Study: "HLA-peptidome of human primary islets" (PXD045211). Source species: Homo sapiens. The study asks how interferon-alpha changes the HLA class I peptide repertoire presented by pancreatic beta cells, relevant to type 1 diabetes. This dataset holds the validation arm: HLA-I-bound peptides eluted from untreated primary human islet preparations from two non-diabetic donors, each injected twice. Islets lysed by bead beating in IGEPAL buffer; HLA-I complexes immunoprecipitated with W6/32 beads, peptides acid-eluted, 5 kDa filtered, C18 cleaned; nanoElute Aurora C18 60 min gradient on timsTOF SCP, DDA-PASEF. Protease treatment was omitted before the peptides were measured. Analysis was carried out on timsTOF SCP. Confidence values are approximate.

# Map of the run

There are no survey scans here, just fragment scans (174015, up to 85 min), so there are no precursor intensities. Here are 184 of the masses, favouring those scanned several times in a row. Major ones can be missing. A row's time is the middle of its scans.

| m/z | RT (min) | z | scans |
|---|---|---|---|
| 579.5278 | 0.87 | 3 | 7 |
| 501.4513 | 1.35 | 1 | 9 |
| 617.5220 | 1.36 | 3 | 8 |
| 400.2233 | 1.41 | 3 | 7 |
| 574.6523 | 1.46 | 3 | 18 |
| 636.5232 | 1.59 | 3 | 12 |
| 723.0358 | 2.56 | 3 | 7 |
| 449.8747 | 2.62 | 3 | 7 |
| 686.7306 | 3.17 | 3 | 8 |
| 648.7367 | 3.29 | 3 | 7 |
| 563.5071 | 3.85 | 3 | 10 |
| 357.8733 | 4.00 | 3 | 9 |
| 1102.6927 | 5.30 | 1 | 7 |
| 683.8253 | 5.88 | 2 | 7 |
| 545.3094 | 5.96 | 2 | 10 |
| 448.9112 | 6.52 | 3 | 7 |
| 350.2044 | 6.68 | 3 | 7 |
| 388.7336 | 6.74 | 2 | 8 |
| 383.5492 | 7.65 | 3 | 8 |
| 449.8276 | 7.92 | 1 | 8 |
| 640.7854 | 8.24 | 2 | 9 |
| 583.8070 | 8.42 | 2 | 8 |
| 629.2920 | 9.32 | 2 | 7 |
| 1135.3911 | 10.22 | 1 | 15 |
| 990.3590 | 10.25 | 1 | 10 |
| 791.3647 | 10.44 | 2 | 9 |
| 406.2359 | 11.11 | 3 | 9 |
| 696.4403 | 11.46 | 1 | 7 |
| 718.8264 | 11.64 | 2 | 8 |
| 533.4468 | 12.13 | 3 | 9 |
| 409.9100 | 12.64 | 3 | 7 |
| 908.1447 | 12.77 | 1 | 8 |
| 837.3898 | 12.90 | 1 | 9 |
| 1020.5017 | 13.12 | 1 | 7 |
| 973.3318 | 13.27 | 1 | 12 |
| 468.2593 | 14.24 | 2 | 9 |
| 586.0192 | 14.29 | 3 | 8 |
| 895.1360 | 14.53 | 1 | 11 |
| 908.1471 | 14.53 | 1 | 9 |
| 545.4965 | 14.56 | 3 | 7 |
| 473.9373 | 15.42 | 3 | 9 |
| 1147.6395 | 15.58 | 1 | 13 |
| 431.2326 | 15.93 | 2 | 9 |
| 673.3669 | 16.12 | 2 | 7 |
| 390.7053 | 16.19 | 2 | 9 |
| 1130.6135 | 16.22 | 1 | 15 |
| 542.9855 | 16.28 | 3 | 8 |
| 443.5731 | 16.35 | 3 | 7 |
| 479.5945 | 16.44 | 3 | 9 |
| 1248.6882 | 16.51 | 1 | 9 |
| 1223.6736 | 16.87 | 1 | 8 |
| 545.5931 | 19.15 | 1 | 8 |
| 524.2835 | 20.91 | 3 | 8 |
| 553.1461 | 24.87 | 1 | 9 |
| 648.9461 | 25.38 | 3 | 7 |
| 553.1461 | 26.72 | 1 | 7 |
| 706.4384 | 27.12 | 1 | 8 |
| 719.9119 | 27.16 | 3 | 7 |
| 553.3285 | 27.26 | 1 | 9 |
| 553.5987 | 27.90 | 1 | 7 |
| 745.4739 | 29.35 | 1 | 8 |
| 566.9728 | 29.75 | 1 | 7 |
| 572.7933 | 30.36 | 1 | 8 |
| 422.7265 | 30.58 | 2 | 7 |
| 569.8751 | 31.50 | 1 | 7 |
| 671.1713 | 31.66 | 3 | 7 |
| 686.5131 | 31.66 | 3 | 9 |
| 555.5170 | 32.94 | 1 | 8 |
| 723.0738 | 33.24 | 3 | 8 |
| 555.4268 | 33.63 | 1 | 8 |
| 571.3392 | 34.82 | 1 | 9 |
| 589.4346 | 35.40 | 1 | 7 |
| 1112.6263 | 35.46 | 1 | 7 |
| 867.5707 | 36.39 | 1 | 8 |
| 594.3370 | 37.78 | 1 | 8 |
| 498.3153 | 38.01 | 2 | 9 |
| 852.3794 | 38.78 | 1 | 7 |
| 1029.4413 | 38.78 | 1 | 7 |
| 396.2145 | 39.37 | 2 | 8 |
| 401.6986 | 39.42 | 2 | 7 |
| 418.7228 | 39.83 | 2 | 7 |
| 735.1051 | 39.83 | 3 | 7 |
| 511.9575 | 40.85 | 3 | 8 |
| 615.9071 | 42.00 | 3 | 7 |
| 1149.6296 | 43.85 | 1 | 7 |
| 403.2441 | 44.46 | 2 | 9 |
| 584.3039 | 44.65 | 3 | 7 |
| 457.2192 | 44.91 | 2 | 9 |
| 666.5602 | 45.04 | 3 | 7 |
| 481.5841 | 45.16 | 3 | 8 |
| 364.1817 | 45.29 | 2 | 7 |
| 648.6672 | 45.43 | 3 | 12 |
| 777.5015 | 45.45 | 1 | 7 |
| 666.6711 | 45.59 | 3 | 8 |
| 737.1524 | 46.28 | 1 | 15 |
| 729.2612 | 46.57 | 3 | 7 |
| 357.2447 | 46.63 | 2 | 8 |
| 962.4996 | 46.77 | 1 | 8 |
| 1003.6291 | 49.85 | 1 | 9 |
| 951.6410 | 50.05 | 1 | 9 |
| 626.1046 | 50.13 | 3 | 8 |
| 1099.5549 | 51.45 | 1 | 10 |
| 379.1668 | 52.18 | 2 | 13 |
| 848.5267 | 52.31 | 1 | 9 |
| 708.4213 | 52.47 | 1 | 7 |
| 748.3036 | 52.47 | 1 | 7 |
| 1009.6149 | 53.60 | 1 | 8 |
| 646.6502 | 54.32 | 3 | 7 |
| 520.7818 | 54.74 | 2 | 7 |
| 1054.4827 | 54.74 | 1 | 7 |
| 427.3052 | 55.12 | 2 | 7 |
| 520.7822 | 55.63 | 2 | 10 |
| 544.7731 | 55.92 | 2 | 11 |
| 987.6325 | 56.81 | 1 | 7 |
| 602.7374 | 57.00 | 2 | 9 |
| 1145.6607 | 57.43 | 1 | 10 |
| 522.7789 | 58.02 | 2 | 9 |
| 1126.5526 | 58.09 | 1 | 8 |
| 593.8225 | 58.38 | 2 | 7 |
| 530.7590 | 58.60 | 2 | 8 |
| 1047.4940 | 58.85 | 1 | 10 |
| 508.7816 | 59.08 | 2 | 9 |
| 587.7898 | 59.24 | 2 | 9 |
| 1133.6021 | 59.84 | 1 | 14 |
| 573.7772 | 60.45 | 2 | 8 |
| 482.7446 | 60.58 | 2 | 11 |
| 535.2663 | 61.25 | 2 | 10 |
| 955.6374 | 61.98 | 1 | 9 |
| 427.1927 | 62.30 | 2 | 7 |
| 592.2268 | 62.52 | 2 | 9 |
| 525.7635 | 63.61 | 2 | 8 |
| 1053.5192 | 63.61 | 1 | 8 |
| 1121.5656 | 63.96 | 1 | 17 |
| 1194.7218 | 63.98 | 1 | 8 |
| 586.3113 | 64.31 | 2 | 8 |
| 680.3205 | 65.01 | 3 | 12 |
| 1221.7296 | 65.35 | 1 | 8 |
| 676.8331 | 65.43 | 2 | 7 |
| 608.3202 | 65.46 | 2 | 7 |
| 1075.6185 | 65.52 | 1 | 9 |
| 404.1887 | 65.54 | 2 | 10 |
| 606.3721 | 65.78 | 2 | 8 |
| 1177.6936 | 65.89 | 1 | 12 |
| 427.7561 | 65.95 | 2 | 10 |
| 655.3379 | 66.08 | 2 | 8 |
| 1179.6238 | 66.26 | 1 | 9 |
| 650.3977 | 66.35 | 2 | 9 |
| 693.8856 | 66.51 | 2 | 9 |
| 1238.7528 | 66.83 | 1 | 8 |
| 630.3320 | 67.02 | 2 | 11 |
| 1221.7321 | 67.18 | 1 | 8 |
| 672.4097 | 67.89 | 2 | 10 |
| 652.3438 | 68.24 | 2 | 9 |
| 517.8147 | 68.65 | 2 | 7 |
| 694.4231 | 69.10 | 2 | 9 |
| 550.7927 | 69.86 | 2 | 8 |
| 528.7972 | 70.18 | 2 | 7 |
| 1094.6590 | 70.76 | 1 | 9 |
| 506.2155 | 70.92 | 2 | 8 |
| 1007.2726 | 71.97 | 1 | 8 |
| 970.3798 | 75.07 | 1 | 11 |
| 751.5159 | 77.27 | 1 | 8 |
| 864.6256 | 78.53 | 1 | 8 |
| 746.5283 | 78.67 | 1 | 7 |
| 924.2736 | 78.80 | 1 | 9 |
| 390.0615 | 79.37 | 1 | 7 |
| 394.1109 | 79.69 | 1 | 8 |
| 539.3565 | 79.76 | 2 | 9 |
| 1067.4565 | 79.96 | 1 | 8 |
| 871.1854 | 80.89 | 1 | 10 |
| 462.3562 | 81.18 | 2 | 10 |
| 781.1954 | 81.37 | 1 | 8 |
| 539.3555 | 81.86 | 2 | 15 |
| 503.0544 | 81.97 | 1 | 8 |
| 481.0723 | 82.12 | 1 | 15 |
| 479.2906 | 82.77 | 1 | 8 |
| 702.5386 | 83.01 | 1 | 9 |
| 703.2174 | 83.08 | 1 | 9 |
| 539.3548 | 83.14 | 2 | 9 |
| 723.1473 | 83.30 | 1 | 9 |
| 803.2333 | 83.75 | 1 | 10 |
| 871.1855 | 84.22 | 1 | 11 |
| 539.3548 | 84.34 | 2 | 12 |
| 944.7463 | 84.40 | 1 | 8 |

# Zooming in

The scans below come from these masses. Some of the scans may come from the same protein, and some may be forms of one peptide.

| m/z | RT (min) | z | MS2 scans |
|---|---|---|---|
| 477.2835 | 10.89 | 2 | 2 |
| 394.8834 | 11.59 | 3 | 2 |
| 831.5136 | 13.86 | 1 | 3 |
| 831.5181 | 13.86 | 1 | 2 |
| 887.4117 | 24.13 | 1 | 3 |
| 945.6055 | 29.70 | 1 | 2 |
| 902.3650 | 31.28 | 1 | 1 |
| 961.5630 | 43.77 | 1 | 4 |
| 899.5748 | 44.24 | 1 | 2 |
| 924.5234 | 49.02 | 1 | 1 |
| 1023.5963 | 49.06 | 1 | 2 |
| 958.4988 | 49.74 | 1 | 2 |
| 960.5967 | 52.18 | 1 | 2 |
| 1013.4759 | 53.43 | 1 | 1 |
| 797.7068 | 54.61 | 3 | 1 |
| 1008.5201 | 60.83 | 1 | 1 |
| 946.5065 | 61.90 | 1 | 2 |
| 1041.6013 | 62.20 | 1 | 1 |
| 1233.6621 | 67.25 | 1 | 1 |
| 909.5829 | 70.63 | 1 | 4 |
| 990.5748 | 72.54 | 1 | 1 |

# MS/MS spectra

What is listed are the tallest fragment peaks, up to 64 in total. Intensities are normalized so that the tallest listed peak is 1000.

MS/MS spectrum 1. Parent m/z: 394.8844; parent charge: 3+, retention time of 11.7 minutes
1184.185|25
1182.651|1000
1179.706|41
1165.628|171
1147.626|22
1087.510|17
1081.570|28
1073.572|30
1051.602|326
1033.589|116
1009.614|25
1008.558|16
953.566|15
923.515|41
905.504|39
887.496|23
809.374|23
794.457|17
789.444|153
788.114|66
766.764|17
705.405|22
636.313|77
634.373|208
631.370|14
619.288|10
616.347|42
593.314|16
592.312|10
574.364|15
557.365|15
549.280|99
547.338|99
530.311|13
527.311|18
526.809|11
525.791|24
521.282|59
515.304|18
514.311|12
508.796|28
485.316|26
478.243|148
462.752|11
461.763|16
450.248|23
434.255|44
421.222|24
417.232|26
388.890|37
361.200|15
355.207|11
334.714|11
Best candidate: TRYGASLRKM (confidence 0.99)
Ions assigned:
361.20	y9^3+
388.89	precursor-18^3+
417.23	y3-17
421.22	b3
434.26	y3
450.25	a4
478.24	b4
485.32	int SLRK
508.80	b9-17^2+
521.28	a5
530.31	y4-17
547.34	y4
549.28	b5
619.29	b6-17
634.37	y5
636.31	b6
705.41	y6
887.50	b8-18
905.50	b8
1033.59	b9
1182.65	precursor

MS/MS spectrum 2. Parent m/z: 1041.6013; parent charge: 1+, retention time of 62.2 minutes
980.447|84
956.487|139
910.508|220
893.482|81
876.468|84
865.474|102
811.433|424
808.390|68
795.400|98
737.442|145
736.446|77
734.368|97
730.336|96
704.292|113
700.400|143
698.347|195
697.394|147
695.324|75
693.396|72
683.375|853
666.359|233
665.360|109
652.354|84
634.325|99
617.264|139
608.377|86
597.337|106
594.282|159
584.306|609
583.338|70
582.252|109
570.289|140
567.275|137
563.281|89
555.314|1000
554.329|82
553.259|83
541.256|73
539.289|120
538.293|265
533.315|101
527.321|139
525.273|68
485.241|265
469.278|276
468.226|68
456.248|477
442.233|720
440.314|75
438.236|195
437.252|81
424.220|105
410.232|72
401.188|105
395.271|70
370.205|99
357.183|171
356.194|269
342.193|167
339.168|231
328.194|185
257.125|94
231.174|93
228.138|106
Best candidate: NIVDLQQVI (confidence 0.98)
Ions assigned:
228.14	b2
231.17	y2
257.13	int QQ
328.19	int IVD
356.19	int QQV
357.18	int DLQ
370.21	int LQQ
424.22	b4-18
442.23	b4
456.25	int VDLQ
469.28	y4-18
485.24	int DLQQ
527.32	a5
538.29	b5-17
539.29	b5-17 isotope
555.31	b5
583.34	y5-17
665.36	b6-18
666.36	b6-17
683.38	b6
697.39	y6-18
811.43	b7
893.48	b8-17
910.51	b8

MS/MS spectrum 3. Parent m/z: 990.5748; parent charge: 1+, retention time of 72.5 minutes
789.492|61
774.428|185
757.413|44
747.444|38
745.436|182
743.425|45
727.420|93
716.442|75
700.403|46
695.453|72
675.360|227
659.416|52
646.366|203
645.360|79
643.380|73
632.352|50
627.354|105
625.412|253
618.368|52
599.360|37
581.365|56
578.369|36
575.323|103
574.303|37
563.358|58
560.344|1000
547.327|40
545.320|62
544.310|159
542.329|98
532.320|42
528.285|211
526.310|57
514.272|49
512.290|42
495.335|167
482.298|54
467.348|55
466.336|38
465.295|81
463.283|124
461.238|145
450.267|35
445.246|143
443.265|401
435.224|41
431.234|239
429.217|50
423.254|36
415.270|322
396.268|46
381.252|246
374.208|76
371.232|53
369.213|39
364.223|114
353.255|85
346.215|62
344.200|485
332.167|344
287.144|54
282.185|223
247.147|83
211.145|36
Best candidate: SLMVPVFVV (confidence 0.99)
Ions assigned:
332.17	b3
344.20	int LMV
346.22	y3-18
364.22	y3
431.23	b4
443.27	int VPVF
463.28	y4
528.29	b5
560.34	y5
599.36	a6
627.35	b6
659.42	y6
774.43	b7

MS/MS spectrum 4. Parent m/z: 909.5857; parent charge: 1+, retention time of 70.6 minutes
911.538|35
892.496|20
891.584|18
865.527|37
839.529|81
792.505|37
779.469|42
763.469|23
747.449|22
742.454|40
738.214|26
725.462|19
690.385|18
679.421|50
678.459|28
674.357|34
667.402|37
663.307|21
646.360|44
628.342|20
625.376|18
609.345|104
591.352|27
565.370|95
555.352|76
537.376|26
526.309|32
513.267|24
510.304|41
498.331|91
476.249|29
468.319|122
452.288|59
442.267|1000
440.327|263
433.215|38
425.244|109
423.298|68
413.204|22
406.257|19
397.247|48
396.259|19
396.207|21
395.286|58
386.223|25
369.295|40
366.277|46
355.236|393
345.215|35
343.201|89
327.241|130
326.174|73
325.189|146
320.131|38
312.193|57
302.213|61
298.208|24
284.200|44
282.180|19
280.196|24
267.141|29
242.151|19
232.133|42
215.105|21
Best candidate: ALLGIPLNV (confidence 0.98)
Ions assigned:
232.13	y2
284.20	int LLG
298.21	b3
325.19	int PLN
327.24	a4
345.22	y3
355.24	b4
425.24	y4-17
440.33	a5
442.27	y4
468.32	b5
537.38	a6
555.35	y5
565.37	b6
678.46	b7
725.46	y7
792.51	b8
891.58	precursor-18

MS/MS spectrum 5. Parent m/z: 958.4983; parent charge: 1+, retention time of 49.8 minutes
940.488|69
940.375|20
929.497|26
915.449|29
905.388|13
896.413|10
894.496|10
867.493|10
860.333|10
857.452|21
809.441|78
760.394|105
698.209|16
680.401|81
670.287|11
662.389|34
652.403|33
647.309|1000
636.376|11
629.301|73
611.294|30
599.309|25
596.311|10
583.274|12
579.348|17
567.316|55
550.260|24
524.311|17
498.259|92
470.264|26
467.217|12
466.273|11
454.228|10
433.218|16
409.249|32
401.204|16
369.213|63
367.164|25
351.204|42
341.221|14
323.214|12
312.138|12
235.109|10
Best candidate: TPIPGTIEM (confidence 0.99)
Ions assigned:
369.21	int IPGT
401.20	int GTIE
409.25	b4
466.27	b5
498.26	int PGTIE
550.26	y5
567.32	b6
579.35	int PIPGTI
629.30	y6-18
647.31	y6
652.40	a7
662.39	b7-18
680.40	b7
760.39	y7
809.44	b8
857.45	y8
940.49	precursor-18

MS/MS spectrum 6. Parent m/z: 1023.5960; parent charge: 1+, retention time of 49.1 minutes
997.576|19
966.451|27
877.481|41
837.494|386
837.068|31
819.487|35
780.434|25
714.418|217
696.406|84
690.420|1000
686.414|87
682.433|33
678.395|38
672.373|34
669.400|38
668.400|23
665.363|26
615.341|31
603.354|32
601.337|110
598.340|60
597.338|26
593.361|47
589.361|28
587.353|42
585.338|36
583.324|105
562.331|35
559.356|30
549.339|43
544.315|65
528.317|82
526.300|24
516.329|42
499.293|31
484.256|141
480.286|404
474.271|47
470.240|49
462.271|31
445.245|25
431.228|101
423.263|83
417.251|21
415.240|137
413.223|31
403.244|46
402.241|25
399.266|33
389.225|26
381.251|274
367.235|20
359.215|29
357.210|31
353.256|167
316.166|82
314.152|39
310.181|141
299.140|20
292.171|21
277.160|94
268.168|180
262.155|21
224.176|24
Best candidate: VSFPIGIYK (confidence 0.99)
Ions assigned:
268.17	int PIG
277.16	int IY
292.17	y2-18
310.18	y2
381.25	int PIGI
413.22	b4-18
415.24	int FPIG
423.26	y3
431.23	b4
445.25	int SFPI
462.27	y4-18
480.29	y4
526.30	b5-18
544.32	b5
583.32	b6-18
593.36	y5
601.34	b6
690.42	y6
696.41	b7-18
714.42	b7
837.49	y7
877.48	b8

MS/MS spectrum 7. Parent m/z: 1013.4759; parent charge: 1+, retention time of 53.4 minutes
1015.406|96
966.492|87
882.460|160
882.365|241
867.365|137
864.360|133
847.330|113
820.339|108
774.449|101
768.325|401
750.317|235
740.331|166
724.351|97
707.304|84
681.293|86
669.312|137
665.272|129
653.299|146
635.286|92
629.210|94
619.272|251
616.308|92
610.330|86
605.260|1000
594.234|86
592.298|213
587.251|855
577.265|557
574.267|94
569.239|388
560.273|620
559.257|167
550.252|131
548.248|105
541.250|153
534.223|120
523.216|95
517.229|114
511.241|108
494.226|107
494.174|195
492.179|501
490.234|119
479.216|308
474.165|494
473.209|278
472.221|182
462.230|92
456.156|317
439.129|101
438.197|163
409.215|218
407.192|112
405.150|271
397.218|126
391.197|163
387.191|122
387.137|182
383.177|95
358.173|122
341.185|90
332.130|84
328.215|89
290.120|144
Best candidate: SMADSLYNI (confidence 0.99)
Ions assigned:
290.12	b3
387.14	b4-18
387.19	int ADSL
391.20	y3-18
405.15	b4
409.22	y3
474.17	b5-18
479.22	int DSLY
492.18	b5
577.27	a6
587.25	b6-18
592.30	y5-17
605.26	b6
724.35	y6
740.33	a7
750.32	b7-18
768.33	b7
864.36	b8-18
882.37	b8

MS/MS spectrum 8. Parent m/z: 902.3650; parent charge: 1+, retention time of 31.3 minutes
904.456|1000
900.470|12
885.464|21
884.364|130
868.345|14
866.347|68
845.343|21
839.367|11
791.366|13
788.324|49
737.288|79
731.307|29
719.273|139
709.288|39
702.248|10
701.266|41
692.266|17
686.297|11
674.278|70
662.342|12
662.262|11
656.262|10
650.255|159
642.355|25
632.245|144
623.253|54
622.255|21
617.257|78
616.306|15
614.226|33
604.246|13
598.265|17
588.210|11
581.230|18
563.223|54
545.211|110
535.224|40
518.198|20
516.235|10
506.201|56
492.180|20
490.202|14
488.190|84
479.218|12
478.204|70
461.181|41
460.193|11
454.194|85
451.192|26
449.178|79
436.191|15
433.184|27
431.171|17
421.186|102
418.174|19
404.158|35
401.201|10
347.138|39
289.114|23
Best candidate: GGGGGYGGSSF (confidence 0.99)
Ions assigned:
289.11	int GGSS
421.19	a6
431.17	b6-18
449.18	b6
454.19	y5
478.20	a7
488.19	b7-18
506.20	b7
535.22	a8
545.21	b8-18
563.22	b8
617.26	y6
622.26	a9
632.25	b9-18
650.26	b9
674.28	y7
709.29	a10
719.27	b10-18
731.31	y8
737.29	b10
788.32	y9
845.34	y10
884.36	precursor-18

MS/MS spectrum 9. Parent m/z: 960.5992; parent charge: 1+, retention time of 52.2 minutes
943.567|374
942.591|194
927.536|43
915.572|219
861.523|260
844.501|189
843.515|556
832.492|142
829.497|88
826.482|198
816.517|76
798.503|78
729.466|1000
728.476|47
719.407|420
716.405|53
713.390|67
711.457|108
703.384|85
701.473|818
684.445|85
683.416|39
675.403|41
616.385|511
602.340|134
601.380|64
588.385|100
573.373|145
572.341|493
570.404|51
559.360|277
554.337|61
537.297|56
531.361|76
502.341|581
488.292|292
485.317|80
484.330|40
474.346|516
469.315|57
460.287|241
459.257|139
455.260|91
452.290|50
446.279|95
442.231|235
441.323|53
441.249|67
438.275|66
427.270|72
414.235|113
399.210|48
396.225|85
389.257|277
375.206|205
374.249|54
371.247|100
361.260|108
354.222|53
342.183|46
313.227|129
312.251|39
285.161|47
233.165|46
Best candidate: KLFIGGLNV (confidence 0.99)
Ions assigned:
285.16	int GLN
342.18	int GGLN
361.26	a3
374.25	int LFI
375.21	int FIGG
389.26	b3
442.23	y5-17
459.26	y5
474.35	a4
484.33	b4-18
485.32	b4-17
502.34	b4
531.36	a5
559.36	b5
572.34	y6
588.39	a6
616.39	b6
701.47	a7
711.46	b7-18
719.41	y7
729.47	b7
826.48	b8-17
832.49	y8
843.52	b8
942.59	precursor-18
943.57	precursor-17

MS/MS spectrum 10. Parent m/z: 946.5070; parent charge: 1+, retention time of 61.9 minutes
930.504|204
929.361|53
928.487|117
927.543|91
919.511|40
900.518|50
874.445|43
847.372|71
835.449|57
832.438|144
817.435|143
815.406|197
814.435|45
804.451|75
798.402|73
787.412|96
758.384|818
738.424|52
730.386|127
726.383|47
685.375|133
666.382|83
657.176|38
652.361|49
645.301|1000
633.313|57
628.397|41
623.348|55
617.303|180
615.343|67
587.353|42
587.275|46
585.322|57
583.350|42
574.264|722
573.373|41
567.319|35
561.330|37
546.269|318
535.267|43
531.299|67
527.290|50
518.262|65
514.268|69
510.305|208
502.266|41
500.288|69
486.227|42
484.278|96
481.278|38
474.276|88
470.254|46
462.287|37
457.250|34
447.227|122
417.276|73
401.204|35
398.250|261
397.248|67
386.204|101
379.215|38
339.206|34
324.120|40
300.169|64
Best candidate: [Gln->pyro-Glu]-QPDLHAIGL (confidence 0.99)
Ions assigned:
324.12	b3
379.22	int HAIG
510.31	y5
546.27	a5
574.26	b5
617.30	a6
645.30	b6
730.39	a7
738.42	y7
758.38	b7
787.41	a8
815.41	b8
928.49	precursor-18

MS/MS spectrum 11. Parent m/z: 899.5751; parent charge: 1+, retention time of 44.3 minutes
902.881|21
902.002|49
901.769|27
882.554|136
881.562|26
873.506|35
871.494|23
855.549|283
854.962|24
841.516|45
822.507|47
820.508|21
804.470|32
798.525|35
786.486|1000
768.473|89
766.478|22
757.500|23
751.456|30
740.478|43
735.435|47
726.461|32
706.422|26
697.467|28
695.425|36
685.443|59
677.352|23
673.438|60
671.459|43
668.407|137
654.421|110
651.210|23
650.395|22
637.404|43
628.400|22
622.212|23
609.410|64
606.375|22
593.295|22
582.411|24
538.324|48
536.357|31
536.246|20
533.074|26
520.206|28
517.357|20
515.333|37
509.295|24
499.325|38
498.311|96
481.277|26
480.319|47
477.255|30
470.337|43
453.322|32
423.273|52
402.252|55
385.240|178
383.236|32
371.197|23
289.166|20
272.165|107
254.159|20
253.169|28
Best candidate: TIGLIRNL (confidence 0.75) / LTGLIRNL (confidence 0.15)
Ions assigned, taking the likeliest candidate:
272.17	b3
385.24	b4
402.25	y3
470.34	a5
480.32	b5-18
498.31	b5
515.33	y4
628.40	y5
637.40	b6-17
654.42	b6
668.41	y6-17
685.44	y6
740.48	a7
751.46	b7-17
768.47	b7
798.53	y7
881.56	precursor-18
882.55	precursor-17

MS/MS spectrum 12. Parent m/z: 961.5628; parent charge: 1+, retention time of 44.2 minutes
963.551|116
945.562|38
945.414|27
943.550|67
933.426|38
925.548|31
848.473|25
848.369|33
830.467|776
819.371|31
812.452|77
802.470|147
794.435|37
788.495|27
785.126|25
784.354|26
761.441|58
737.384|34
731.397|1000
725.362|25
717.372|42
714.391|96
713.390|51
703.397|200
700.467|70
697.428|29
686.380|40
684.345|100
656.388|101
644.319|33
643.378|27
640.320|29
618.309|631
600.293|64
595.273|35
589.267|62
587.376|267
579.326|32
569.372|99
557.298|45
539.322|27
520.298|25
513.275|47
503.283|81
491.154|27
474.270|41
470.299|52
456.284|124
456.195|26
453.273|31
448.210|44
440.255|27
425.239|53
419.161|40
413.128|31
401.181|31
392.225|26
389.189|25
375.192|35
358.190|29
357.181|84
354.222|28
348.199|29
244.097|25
Best candidate: SSSIKDLVL (confidence 0.99)
Ions assigned:
357.18	b4-18
358.19	b4-18 isotope
375.19	b4
456.28	int KDLV
470.30	int IKDL
503.28	b5
569.37	y5-18
587.38	y5
600.29	b6-18
618.31	b6
700.47	y6
703.40	a7
713.39	b7-18
714.39	b7-17
731.40	b7
802.47	a8
812.45	b8-18
830.47	b8
943.55	precursor-18

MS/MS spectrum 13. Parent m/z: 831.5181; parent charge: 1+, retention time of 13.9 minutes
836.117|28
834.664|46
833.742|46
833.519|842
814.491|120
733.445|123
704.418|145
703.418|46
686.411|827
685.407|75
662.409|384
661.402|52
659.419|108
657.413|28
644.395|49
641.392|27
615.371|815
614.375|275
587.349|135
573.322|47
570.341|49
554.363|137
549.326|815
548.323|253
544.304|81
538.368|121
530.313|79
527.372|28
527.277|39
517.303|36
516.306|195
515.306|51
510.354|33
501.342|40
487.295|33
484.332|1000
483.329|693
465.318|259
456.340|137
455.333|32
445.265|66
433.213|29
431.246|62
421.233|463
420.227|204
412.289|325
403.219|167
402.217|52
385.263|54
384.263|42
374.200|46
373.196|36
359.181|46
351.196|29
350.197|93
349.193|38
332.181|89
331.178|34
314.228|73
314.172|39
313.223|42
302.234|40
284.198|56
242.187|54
Best candidate: VAIKAMAK (confidence 0.99)
Ions assigned:
284.20	b3
313.22	int AIK
331.18	y3-18
349.19	y3
384.26	int AIKA
402.22	y4-18
412.29	b4
420.23	y4
455.33	a5
465.32	b5-18
483.33	b5
548.32	y5
614.38	b6
657.41	a7
661.40	y6
685.41	b7
814.49	precursor-17

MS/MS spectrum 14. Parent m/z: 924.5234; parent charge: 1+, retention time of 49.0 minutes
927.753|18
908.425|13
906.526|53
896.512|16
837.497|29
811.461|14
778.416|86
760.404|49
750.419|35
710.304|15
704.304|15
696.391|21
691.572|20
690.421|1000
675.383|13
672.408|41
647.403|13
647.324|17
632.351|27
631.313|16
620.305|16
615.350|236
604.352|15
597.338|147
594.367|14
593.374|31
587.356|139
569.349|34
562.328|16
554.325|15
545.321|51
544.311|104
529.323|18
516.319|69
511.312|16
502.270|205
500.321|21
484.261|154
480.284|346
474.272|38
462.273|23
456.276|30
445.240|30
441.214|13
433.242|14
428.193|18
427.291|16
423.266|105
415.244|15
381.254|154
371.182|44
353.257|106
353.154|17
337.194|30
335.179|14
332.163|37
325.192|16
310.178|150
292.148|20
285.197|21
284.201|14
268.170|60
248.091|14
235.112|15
Relative to scan 6, this peptide measures about 99.07 Da lighter. Recurring here: that scan's y2, y3, y4, y5, y6 and y7. Moved by the same mass: scan 6's b4 to 332.16 (b3 here), b5 to 445.24 (b4 here), b6 to 502.27 (b5 here), b7 to 615.35 (b6 here), b8 to 778.42 (b7 here).
Best candidate: SFPIGIYK (confidence 0.99)
Ions assigned:
235.11	b2
268.17	int PIG
284.20	int IGI
310.18	y2
332.16	b3
381.25	int PIGI
423.27	y3
445.24	b4
462.27	y4-18
474.27	a5
480.28	y4
484.26	b5-18
502.27	b5
544.31	int PIGIY
545.32	int PIGIY isotope
587.36	a6
593.37	y5
594.37	y5 isotope
597.34	b6-18
615.35	b6
690.42	y6
750.42	a7
760.40	b7-18
778.42	b7
837.50	y7
906.53	precursor-18

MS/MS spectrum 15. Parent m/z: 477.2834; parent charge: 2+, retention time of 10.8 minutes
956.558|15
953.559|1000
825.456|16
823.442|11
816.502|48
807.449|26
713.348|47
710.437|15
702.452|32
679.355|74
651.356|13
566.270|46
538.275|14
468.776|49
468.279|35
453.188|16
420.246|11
Best candidate: HNSNIIKK (confidence 0.99)
Ions assigned:
453.19	b4
468.28	precursor-18^2+
538.28	a5
566.27	b5
651.36	a6
679.36	b6
702.45	y6
807.45	b7
816.50	y7
953.56	precursor

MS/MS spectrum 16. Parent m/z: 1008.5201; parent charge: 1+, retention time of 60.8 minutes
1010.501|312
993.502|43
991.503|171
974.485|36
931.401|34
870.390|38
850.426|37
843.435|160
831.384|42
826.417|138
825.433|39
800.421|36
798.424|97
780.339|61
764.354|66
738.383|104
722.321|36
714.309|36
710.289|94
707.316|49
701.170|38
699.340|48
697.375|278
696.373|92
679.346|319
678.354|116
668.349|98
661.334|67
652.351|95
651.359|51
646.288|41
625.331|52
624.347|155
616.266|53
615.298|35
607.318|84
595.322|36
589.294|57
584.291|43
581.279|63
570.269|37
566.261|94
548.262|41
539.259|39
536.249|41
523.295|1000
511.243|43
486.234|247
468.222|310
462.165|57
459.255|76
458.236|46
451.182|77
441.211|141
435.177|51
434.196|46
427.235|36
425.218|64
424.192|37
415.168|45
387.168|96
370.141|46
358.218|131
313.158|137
Best candidate: VGNNTPIFF (confidence 0.99)
Ions assigned:
313.16	y2
358.22	int PIF
387.17	int GNNT
458.24	a5
468.22	b5-18
486.23	b5
523.30	y4
566.26	b6-17
624.35	y5
678.35	b7-18
679.35	b7-17
696.37	b7
738.38	y6
825.43	b8-18
826.42	b8-17
843.44	b8
991.50	precursor-17

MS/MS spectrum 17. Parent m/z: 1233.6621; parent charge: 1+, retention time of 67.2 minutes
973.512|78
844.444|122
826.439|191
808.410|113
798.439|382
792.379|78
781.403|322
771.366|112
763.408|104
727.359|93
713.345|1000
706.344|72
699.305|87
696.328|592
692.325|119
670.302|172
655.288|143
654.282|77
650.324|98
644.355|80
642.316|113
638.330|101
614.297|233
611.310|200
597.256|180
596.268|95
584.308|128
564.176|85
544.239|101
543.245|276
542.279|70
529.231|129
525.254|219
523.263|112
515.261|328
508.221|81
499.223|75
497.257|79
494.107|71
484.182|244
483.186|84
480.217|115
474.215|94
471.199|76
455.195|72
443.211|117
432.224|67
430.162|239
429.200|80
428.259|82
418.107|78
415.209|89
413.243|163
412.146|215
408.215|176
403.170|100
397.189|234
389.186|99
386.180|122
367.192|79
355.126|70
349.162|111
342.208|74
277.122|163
Best candidate: ALVEENGIFEL (confidence 0.90)
Ions assigned:
342.21	int LVE
408.22	y3
413.24	b4
430.16	int EENG
432.22	int NGIF
542.28	b5
638.33	b6-18
696.33	b7-17
713.35	b7
798.44	a8
808.41	b8-18
826.44	b8
973.51	b9

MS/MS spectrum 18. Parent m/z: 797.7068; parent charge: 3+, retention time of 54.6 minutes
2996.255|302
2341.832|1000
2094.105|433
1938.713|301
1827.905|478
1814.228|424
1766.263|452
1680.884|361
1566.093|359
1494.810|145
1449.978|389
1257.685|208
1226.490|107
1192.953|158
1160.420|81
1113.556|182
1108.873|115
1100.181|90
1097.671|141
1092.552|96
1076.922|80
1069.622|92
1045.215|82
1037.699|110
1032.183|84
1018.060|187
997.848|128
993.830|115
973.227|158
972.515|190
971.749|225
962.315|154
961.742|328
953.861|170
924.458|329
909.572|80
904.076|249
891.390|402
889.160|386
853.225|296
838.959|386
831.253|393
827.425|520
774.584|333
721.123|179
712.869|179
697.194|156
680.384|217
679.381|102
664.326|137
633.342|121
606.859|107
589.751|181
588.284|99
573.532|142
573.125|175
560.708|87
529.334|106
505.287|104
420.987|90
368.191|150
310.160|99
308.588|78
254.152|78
Best candidate: unassigned

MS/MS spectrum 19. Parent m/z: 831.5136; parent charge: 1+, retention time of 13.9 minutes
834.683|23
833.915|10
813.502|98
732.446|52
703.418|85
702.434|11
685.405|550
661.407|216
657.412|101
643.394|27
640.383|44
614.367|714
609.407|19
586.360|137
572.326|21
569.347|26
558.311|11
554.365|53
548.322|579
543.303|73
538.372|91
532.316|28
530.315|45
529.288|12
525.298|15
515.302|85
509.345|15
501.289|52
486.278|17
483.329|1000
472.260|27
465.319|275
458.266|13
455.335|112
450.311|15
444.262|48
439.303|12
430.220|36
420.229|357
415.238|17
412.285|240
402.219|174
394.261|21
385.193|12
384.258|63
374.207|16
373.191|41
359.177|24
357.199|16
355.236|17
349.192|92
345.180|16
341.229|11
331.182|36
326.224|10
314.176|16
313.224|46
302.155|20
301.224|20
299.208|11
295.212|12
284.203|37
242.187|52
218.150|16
The same precursor as scan 13 and at about the same time. Shared peaks include scan 13's b4, b5, b6, b7, y3, y4, y5 and y6.
Best candidate: VAIKAMAK (confidence 0.99)
Ions assigned:
218.15	y2
242.19	int IK
284.20	b3
313.22	int AIK
331.18	y3-18
349.19	y3
384.26	int AIKA
402.22	y4-18
412.29	b4
420.23	y4
444.26	int IKAM
455.34	a5
465.32	b5-18
483.33	b5
548.32	y5
614.37	b6
657.41	a7
661.41	y6
685.41	b7
732.45	y7
813.50	precursor-18

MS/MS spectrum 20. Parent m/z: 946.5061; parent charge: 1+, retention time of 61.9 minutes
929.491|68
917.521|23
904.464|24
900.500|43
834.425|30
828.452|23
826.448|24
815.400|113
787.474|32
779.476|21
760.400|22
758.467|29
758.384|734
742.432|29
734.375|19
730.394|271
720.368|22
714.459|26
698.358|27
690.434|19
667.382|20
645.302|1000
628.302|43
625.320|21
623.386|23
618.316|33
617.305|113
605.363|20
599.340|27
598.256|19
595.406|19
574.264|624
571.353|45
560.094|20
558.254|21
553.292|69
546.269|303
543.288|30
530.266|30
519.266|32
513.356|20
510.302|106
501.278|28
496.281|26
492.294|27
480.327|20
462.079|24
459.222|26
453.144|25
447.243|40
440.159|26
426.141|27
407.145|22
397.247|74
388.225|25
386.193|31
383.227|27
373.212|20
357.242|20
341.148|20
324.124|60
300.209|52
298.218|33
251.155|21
The same precursor as scan 10 and at about the same time. Recurring here: that scan's b3, b5, b6, b7, b8 and y5.
Best candidate: [Gln->pyro-Glu]-QPDLHAIGL (confidence 0.99)
Ions assigned:
251.16	int LH
324.12	b3
510.30	y5
546.27	a5
574.26	b5
617.31	a6
618.32	a6 isotope
623.39	y6
645.30	b6
730.39	a7
758.38	b7
815.40	b8
929.49	precursor-17

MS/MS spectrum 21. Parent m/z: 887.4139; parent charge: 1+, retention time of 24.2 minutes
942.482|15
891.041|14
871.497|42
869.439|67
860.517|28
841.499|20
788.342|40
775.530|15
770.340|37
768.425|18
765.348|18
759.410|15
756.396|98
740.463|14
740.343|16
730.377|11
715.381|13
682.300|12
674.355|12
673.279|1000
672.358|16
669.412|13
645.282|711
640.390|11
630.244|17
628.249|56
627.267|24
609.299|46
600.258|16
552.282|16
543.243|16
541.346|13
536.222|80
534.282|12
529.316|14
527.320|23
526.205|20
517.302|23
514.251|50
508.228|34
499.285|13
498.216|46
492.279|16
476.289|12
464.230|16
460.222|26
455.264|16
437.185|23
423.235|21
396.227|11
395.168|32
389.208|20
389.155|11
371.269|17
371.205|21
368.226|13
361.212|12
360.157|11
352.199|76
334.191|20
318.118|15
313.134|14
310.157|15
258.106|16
Best candidate: FMGEAHPV (confidence 0.99)
Ions assigned:
258.11	int GEA
318.12	int MGE
334.19	y3-18
352.20	y3
389.16	int MGEA
395.17	int GEAH
423.24	y4
508.23	a5
534.28	y5-18
536.22	b5
552.28	y5
609.30	y6
645.28	a6
673.28	b6
740.34	y7
770.34	b7

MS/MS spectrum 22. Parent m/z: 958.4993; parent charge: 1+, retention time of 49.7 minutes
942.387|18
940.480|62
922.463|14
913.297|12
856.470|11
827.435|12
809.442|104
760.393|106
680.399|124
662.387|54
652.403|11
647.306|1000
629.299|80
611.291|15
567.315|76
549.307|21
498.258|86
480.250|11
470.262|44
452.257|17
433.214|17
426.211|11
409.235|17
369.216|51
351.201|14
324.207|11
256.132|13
Same precursor as scan 5 and at about the same time. Shared peaks include scan 5's b6, b7, b8, y6 and y7.
Best candidate: TPIPGTIEM (confidence 0.99)
Ions assigned:
256.13	int PGT
369.22	int IPGT
498.26	int PGTIE
549.31	b6-18
567.32	b6
629.30	y6-18
647.31	y6
652.40	a7
662.39	b7-18
680.40	b7
760.39	y7
809.44	b8
940.48	precursor-18

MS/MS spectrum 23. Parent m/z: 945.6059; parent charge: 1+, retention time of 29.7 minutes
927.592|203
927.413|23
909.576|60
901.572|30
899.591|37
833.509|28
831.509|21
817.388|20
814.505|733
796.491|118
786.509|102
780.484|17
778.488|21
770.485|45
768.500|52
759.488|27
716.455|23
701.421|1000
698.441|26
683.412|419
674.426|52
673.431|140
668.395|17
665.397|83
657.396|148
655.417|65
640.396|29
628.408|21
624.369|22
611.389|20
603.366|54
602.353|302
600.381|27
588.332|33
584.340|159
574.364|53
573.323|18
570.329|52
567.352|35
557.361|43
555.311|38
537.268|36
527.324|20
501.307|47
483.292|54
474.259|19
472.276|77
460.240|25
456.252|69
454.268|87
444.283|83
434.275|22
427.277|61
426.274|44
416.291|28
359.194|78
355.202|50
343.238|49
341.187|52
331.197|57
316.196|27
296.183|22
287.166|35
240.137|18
Best candidate: KTITGTVLI (confidence 0.99)
Ions assigned:
343.24	b3
359.19	int TGTV
416.29	a4
426.27	b4-18
444.28	b4
483.29	b5-18
501.31	b5
574.36	a6
584.34	b6-18
602.35	b6
603.37	y6
673.43	a7
674.43	a7 isotope
683.41	b7-18
698.44	y7-18
701.42	b7
716.46	y7
786.51	a8
796.49	b8-18
814.51	b8
927.59	precursor-18

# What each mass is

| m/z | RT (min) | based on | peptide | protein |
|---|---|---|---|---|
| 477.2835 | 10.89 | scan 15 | HNSNIIKK | TMF1 |
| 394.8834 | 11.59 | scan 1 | TRYGASLRKM | RPL37A |
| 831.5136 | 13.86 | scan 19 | VAIKAMAK | EIF5A (or a close relative) |
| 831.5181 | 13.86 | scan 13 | VAIKAMAK | EIF5A (or a close relative) |
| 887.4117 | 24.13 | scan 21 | FMGEAHPV | CAMSAP1 |
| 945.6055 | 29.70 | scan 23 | KTITGTVLI | DSG2 |
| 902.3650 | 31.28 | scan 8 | GGGGGYGGSSF | HNRNPA0 |
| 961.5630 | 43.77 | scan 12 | SSSIKDLVL | UFL1 |
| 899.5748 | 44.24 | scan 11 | TIGLIRNL (uncertain) | - |
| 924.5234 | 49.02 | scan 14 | SFPIGIYK | LRRC20 |
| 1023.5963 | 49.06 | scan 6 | VSFPIGIYK | LRRC20 |
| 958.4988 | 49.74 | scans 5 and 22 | TPIPGTIEM | DSG2 |
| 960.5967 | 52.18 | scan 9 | KLFIGGLNV | HNRNPA0 |
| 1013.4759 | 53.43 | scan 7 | SMADSLYNI | CAMSAP1 |
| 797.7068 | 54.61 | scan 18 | no label | - |
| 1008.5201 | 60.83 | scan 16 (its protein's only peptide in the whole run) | VGNNTPIFF | CAT (rests on one peptide) |
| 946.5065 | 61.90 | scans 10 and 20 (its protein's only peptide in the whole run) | [Gln->pyro-Glu]-QPDLHAIGL | XPC (rests on one peptide) |
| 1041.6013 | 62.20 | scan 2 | NIVDLQQVI | UFL1 |
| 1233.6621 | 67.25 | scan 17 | ALVEENGIFEL | PKP3 |
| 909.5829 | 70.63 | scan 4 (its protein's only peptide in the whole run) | ALLGIPLNV | KCNK16 (rests on one peptide) |
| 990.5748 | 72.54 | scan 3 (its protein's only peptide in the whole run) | SLMVPVFVV | TMUB2 (rests on one peptide) |

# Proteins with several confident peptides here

- Scans 2 and 12: 2 peptides of E3 UFM1-protein ligase 1 (UFL1, O94874). These scans cover residues 78-86 and 776-784 of its 794 residues.
- Scans 5, 22 and 23: 2 peptides of Desmoglein-2 (DSG2, Q14126). These scans cover residues 479-487 and 645-653 of its 1118 residues.
- Scans 6 and 14: 2 peptides of Leucine-rich repeat-containing protein 20 (LRRC20, Q8TCA0). These scans cover residues 35-43 of its 184 residues.
- Scans 7 and 21: 2 peptides of Calmodulin-regulated spectrin-associated protein 1 (CAMSAP1, Q5T5Y3). These scans cover residues 278-286 and 752-759 of its 1602 residues.
- Scans 8 and 9: 2 peptides of Heterogeneous nuclear ribonucleoprotein A0 (HNRNPA0, Q13151). These scans cover residues 8-16 and 295-305 of its 305 residues.